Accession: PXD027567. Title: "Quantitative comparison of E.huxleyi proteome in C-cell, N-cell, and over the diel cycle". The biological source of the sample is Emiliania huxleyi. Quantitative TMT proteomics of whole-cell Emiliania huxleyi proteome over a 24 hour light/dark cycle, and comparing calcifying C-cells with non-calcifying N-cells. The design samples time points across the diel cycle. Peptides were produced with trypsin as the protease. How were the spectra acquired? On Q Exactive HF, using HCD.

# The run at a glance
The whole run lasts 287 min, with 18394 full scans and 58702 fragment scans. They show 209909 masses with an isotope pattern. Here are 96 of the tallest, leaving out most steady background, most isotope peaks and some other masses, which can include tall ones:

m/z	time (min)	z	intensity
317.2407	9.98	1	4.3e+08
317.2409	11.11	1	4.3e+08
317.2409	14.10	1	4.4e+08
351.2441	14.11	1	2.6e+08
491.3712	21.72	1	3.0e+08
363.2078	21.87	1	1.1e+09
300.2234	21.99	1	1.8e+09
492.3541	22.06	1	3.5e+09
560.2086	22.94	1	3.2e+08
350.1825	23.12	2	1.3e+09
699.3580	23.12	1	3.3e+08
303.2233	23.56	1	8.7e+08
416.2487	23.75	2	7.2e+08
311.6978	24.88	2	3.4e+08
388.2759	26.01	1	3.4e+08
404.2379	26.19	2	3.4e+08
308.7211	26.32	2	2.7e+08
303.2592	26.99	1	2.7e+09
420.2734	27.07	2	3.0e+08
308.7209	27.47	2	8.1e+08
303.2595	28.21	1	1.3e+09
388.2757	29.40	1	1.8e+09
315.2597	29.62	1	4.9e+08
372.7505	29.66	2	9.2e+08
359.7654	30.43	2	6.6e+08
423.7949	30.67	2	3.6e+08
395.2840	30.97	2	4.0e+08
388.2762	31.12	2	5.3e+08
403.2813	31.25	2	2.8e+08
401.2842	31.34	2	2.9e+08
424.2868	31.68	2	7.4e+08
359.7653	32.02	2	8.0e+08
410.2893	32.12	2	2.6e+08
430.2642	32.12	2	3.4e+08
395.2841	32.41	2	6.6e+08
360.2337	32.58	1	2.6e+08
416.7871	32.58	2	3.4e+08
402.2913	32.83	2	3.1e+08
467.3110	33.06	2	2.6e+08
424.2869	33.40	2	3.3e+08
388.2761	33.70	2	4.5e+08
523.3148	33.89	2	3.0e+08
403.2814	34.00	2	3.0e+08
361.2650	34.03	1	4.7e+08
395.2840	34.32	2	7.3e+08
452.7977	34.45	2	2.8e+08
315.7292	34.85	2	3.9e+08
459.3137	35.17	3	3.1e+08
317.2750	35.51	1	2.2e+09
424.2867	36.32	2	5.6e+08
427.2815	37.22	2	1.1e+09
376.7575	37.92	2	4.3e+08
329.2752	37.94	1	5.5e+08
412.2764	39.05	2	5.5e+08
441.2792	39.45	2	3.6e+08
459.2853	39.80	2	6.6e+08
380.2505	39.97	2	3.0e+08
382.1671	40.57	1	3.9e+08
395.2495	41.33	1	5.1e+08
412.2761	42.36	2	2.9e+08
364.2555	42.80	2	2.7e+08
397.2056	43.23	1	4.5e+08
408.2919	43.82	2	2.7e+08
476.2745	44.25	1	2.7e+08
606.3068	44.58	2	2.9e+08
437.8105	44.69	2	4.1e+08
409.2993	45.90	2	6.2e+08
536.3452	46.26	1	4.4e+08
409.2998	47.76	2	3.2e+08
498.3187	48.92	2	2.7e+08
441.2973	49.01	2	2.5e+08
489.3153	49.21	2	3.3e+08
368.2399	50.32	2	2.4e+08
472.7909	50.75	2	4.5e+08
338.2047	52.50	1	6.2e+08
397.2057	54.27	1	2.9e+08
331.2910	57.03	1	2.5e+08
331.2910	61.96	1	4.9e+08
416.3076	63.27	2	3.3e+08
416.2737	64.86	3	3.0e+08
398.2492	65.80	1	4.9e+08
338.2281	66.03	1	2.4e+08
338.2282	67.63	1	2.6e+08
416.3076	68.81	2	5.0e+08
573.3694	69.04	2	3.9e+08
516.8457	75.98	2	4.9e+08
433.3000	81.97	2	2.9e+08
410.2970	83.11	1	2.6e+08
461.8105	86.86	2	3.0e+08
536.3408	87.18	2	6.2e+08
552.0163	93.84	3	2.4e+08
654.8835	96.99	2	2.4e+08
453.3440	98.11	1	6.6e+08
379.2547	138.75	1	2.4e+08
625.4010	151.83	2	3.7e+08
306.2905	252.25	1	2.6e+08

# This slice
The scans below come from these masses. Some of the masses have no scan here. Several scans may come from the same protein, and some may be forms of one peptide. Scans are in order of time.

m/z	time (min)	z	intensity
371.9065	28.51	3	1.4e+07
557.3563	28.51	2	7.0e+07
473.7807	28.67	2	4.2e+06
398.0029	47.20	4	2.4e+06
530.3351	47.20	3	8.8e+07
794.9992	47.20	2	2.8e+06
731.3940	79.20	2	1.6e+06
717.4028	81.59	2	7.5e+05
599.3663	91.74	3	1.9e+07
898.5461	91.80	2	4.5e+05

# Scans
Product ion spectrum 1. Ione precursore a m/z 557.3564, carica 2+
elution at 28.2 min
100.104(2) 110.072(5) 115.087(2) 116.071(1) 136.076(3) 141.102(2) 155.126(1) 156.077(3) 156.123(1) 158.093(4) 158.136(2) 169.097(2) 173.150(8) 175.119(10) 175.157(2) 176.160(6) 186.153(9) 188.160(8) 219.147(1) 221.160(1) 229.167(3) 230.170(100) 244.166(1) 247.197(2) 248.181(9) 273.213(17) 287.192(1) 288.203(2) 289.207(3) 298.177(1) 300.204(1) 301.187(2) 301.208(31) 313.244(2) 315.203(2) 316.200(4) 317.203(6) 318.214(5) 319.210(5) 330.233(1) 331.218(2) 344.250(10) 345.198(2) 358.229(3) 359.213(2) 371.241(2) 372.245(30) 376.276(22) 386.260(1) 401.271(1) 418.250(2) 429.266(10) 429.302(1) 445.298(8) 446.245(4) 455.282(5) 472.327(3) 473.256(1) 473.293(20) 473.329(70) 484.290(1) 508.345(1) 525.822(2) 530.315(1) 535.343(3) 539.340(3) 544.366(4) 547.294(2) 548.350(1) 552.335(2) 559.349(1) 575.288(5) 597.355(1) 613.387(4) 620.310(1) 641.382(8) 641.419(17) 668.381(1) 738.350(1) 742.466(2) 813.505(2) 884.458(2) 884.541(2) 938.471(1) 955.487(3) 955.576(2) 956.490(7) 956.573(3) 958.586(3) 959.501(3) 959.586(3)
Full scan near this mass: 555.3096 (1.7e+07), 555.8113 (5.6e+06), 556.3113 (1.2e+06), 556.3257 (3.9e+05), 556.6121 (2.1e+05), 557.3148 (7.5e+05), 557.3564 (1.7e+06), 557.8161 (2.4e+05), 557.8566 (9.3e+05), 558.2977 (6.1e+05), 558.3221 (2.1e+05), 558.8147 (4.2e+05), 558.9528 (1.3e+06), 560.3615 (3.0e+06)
Proposed peptides: {"(+229.16)-AATPAPK(+229.16)": 0.99}
Peak annotations:
ion	m/z
y1	376.28
y2	473.33
y3	544.37
y4	641.42
y5	742.47
y6	813.51
b1	301.21
b2	372.25
b3	473.29
b5	641.38
b3-H2O	455.28
b4-H2O	552.34
a1	273.21
a2	344.25
a3	445.30
a5	613.39
p-H2O^2	548.35
int PA-CO	141.10
int PA	169.10
tag ion	230.17

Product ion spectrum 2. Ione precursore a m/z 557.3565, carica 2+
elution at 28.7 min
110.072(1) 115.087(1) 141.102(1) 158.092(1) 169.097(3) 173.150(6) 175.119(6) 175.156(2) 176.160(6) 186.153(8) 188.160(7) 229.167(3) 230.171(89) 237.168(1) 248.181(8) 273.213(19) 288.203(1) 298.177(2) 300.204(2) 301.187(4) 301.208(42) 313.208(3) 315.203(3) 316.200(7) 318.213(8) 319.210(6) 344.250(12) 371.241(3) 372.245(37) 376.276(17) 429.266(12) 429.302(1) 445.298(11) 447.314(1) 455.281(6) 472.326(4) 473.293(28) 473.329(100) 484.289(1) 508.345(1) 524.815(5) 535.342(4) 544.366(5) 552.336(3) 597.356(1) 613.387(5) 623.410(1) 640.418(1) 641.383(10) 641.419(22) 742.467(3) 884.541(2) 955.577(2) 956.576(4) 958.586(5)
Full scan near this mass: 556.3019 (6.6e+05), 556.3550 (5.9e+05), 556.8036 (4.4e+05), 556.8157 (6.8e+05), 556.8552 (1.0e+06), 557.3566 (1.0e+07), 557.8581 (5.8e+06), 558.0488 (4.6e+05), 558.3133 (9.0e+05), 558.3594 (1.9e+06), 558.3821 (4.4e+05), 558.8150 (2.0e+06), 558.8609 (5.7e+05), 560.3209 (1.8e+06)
The same precursor as scan 1. Recurring here: scan 1's b2, b3, b5, y1, y2, y3, y4 and y5.
Proposed peptides: {"(+229.16)-AATPAPK(+229.16)": 0.99}
Peak annotations:
ion	m/z
y1	376.28
y2	473.33
y3	544.37
y4	641.42
y5	742.47
b1	301.21
b2	372.25
b3	473.29
b5	641.38
y4-H2O	623.41
b3-H2O	455.28
b4-H2O	552.34
a1	273.21
a2	344.25
a3	445.30
a5	613.39
int PA-CO	141.10
int PA	169.10
tag ion	230.17

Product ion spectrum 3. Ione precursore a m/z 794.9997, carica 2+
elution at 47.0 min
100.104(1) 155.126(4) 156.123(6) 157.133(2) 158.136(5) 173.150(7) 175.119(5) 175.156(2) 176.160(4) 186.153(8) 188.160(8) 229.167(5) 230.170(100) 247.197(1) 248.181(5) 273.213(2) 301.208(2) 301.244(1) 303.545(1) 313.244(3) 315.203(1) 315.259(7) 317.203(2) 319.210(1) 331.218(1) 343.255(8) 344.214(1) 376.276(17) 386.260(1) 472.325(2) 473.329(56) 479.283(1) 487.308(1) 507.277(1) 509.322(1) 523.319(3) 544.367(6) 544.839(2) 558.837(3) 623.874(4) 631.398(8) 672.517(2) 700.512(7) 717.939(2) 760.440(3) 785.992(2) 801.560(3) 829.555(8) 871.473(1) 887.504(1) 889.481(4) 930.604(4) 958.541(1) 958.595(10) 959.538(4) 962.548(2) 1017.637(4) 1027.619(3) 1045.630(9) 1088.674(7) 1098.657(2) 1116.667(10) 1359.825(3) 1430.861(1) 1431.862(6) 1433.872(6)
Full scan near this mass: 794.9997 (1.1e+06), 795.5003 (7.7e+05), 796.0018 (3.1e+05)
Proposed peptides: {"(+229.16)-LK(+229.16)EESAPK(+229.16)": 0.99}
Peak annotations:
ion	m/z
y1	376.28
y2	473.33
y3	544.37
y4	631.40
y5	760.44
y6	889.48
y7^2	623.87
b1	343.26
b2	700.51
b3	829.56
b4	958.60
b5	1045.63
b5^2	523.32
b6	1116.67
b6^2	558.84
y6-H2O	871.47
b5-H2O	1027.62
b6-H2O	1098.66
a1	315.26
a2	672.52
a3	801.56
a4	930.60
a5	1017.64
a6	1088.67
p-H2O^2	785.99
int K(+229.16)E	487.31
tag ion	230.17

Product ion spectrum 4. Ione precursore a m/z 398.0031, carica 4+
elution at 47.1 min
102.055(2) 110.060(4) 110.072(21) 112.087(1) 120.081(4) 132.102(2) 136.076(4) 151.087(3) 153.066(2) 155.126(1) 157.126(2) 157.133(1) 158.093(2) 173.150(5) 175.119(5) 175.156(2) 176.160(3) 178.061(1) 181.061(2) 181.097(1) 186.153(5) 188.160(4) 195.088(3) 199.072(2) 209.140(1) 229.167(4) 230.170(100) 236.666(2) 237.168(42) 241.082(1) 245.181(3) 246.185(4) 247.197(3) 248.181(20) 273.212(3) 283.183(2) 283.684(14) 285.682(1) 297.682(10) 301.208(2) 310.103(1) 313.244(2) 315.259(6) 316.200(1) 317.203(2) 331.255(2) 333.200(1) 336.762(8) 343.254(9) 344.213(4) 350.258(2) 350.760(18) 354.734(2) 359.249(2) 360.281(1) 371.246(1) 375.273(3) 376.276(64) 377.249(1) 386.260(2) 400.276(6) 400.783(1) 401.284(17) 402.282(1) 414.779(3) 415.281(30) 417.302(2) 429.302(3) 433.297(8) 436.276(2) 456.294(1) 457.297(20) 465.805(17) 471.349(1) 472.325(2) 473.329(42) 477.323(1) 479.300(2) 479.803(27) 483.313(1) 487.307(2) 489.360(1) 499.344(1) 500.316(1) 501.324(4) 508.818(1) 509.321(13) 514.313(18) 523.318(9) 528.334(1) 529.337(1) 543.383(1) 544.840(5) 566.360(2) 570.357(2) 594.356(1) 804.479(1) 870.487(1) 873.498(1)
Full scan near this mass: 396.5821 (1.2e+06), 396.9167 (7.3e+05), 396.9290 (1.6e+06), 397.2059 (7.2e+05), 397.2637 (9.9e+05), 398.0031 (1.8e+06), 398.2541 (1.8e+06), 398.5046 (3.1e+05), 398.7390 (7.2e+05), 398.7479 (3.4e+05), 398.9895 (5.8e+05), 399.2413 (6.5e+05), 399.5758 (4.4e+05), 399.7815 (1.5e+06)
The same neutral mass as scan 3, at another charge and at about the same time. Shared peaks include that scan's b1, b5^2, y1 and y2.
Proposed peptides: {"(+229.16)-LK(+229.16)EESAPK(+229.16)": 0.99}
Peak annotations:
ion	m/z
y1	376.28
y2	473.33
y2^2	237.17
y4^2	316.20
b1	343.25
b2^2	350.76
b3^2	415.28
b4^2	479.80
b5^2	523.32
y1-NH3	359.25
b5-H2O^2	514.31
a1	315.26
E immonium	102.06
tag ion	230.17

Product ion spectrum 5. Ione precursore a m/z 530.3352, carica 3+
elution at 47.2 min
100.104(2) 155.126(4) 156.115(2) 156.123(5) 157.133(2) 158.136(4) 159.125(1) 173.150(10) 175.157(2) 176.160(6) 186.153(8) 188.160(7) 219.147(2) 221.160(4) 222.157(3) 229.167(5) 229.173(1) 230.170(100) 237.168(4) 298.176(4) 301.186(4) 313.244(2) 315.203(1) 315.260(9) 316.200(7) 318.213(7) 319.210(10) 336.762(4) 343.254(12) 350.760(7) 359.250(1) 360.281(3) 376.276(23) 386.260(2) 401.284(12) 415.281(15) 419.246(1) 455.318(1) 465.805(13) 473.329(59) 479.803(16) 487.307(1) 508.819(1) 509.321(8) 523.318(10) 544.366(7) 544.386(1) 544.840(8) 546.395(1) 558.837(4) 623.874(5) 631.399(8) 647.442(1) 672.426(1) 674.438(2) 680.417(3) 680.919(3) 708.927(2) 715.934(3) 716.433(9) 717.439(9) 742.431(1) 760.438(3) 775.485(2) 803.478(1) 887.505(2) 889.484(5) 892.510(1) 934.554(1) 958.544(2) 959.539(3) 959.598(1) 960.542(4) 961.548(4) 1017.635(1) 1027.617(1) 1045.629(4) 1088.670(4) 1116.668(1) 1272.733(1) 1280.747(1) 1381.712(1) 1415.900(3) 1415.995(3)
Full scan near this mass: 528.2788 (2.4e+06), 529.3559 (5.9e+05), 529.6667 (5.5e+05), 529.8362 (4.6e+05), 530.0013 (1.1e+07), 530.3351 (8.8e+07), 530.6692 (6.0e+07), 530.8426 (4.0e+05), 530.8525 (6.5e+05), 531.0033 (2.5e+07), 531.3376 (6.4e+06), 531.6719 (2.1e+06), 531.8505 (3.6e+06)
The same neutral mass as scan 4, at another charge and at about the same time. The peaks in common include scan 4's b2^2, b3^2, b4^2, b5^2, y1, y2, y2^2 and y4^2.
Proposed peptides: {"(+229.16)-LK(+229.16)EESAPK(+229.16)": 0.99}
Peak annotations:
ion	m/z
y1	376.28
y2	473.33
y2^2	237.17
y3	544.37
y4	631.40
y4^2	316.20
y5	760.44
y6	889.48
y7^2	623.87
b1	343.25
b2^2	350.76
b3^2	415.28
b4^2	479.80
b5	1045.63
b5^2	523.32
b6	1116.67
b6^2	558.84
y1-NH3	359.25
y2-H2O	455.32
y5-H2O	742.43
b5-H2O	1027.62
a1	315.26
a5	1017.64
a6	1088.67
tag ion	230.17

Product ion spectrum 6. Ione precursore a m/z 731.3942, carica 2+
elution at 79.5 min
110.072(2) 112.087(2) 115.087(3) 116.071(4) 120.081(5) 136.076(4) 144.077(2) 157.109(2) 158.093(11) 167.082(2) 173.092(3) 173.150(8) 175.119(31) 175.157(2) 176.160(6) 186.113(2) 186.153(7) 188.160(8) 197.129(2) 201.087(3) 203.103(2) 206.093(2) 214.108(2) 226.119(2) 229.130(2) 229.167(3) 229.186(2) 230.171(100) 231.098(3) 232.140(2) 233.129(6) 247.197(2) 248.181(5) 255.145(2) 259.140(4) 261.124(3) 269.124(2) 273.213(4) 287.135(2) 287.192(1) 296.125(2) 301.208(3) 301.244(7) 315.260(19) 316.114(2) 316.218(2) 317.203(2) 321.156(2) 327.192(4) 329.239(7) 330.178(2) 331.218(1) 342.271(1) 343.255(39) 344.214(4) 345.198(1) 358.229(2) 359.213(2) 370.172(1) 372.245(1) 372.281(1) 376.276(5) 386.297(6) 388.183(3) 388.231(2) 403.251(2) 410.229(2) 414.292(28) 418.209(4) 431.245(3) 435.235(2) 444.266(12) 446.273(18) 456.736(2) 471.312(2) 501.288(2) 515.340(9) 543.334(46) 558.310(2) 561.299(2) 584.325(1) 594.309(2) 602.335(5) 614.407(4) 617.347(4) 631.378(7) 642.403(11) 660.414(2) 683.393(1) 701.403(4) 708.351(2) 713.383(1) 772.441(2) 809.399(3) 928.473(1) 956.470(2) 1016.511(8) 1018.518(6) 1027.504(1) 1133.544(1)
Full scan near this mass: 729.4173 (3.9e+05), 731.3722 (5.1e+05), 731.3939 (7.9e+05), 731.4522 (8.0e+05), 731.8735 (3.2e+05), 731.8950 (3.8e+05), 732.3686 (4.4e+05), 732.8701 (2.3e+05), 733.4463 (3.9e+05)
Proposed peptides: {"(+229.16)-VDGTVAEDVATR": 0.99}
Peak annotations:
ion	m/z
y1	175.12
y4	446.27
y5	561.30
y10	1018.52
y11	1133.54
b1	329.24
b2	444.27
b3	501.29
b4	602.34
b5	701.40
b6	772.44
b8	1016.51
y1-H2O	157.11
y1-NH3	158.09
y2-NH3	259.14
y3-NH3	330.18
b4-H2O	584.33
b5-H2O	683.39
a1	301.24
int AED	316.11
R-NH3 immonium	112.09
tag ion	230.17
Probably mixed in: (+229.16)-NSYNTFAPYR, 2+, precursor 731.37. Ions: b2 431.25, y3 435.24, b3 594.31, b4 708.35, b5 809.40, b6 956.47, b7 1027.50

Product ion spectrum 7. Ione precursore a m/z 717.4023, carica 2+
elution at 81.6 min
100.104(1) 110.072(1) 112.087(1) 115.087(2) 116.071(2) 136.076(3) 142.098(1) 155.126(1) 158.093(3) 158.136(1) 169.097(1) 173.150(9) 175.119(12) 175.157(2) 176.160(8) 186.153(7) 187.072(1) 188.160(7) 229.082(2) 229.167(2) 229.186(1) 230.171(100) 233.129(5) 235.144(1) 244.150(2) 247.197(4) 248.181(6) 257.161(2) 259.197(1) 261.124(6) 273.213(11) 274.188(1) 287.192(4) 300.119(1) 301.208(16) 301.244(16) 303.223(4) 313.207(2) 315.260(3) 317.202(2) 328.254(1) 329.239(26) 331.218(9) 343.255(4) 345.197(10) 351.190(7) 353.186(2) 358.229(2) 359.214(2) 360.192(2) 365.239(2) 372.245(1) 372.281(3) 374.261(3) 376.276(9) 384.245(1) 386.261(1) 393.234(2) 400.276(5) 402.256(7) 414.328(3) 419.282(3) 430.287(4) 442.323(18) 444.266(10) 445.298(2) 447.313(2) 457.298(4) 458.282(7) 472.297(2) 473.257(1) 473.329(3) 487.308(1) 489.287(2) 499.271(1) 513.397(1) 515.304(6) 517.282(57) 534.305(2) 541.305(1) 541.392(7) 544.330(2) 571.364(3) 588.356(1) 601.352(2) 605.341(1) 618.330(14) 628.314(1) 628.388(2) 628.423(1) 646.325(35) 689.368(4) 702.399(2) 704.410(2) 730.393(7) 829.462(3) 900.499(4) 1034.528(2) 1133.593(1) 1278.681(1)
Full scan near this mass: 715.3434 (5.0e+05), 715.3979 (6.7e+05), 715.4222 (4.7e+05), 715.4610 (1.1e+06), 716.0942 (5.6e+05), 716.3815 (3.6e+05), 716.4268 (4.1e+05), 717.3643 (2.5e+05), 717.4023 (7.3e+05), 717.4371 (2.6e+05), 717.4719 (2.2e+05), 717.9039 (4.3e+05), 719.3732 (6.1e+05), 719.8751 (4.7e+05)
Proposed peptides: {"(+229.16)-AVGSGEVAPYVR": 0.99}
Peak annotations:
ion	m/z
y1	175.12
y2	274.19
y4	534.31
y5	605.34
y6	704.41
y10	1034.53
y11	1133.59
b1	301.21
b2	400.28
b3	457.30
b4	544.33
b5	601.35
b6	730.39
b7	829.46
b8	900.50
y1-NH3	158.09
y2-NH3	257.16
y4-NH3	517.28
a1	273.21
a2	372.28
a6	702.40
int PYV	360.19
R-NH3 immonium	112.09
Y immonium	136.08
tag ion	230.17

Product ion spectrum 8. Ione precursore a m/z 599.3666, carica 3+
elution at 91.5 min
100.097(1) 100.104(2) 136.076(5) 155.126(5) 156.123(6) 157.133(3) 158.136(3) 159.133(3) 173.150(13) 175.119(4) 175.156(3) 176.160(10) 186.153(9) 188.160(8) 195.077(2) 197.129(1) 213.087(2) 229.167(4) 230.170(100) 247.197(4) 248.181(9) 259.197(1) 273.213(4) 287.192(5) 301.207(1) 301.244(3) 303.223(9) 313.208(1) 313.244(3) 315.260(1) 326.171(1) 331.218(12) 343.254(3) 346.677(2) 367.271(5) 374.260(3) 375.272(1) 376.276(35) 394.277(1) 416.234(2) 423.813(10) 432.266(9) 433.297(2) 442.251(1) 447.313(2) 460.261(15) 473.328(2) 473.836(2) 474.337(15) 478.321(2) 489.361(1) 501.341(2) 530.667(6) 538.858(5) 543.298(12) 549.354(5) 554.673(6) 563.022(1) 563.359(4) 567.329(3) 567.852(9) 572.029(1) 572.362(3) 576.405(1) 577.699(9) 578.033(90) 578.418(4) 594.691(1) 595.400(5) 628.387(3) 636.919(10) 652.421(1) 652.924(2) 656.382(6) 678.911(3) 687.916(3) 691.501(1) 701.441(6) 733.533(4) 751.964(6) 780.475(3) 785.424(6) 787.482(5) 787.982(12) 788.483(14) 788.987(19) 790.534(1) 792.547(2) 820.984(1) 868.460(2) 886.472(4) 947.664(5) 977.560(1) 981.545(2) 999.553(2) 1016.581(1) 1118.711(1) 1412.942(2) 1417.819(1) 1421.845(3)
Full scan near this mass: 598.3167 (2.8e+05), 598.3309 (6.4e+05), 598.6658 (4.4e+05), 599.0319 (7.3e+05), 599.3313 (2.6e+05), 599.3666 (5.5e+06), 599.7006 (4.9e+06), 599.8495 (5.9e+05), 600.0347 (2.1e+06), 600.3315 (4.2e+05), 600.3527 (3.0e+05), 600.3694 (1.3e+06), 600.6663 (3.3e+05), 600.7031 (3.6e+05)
Proposed peptides: {"(+229.16)-TEM(+15.99)LETLK(+229.16)K(+229.16)": 0.99}
Peak annotations:
ion	m/z
y1	376.28
y2	733.53
y2^2	367.27
y3^2	423.81
y4	947.66
y4^2	474.34
y5^2	538.86
y6^2	595.40
b1	331.22
b2	460.26
b2-H2O	442.25
b3-CH4SO	543.30
b4-CH4SO	656.38
b5-CH4SO	785.42
b6-CH4SO	886.47
b7-CH4SO	999.55
a1	303.22
a2	432.27
p-CH4SO^3	578.03
int ETLK(+229.16)	701.44
tag ion	230.17

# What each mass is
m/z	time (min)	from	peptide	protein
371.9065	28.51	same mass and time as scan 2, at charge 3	(+229.16)-AATPAPK(+229.16)	SEP2
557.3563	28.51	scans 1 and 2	(+229.16)-AATPAPK(+229.16)	SEP2
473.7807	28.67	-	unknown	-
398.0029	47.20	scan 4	(+229.16)-LK(+229.16)EESAPK(+229.16)	SEP2
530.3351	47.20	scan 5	(+229.16)-LK(+229.16)EESAPK(+229.16)	SEP2
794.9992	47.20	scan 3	(+229.16)-LK(+229.16)EESAPK(+229.16)	SEP2
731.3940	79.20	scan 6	(+229.16)-VDGTVAEDVATR	protein disulfide-isomerase (A0A7S3X0E6)
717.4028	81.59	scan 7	(+229.16)-AVGSGEVAPYVR	protein disulfide-isomerase (A0A7S3X0E6)
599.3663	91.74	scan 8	(+229.16)-TEM(+15.99)LETLK(+229.16)K(+229.16)	SEP2
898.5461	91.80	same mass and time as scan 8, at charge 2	(+229.16)-TEM(+15.99)LETLK(+229.16)K(+229.16)	SEP2

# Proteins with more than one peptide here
- Scans 1, 2, 3, 4, 5 and 8: 3 peptides of Protein disulfide-isomerase-like protein EhSep2 (SEP2, Q50KB1). These scans cover residues 158-166, 196-203 and 209-215 of its 223 residues.
- Scans 6 and 7: 2 peptides of protein disulfide-isomerase (EHUX00137_LOCUS40216, A0A7S3X0E6). These scans cover residues 92-103 and 410-421 of its 563 residues.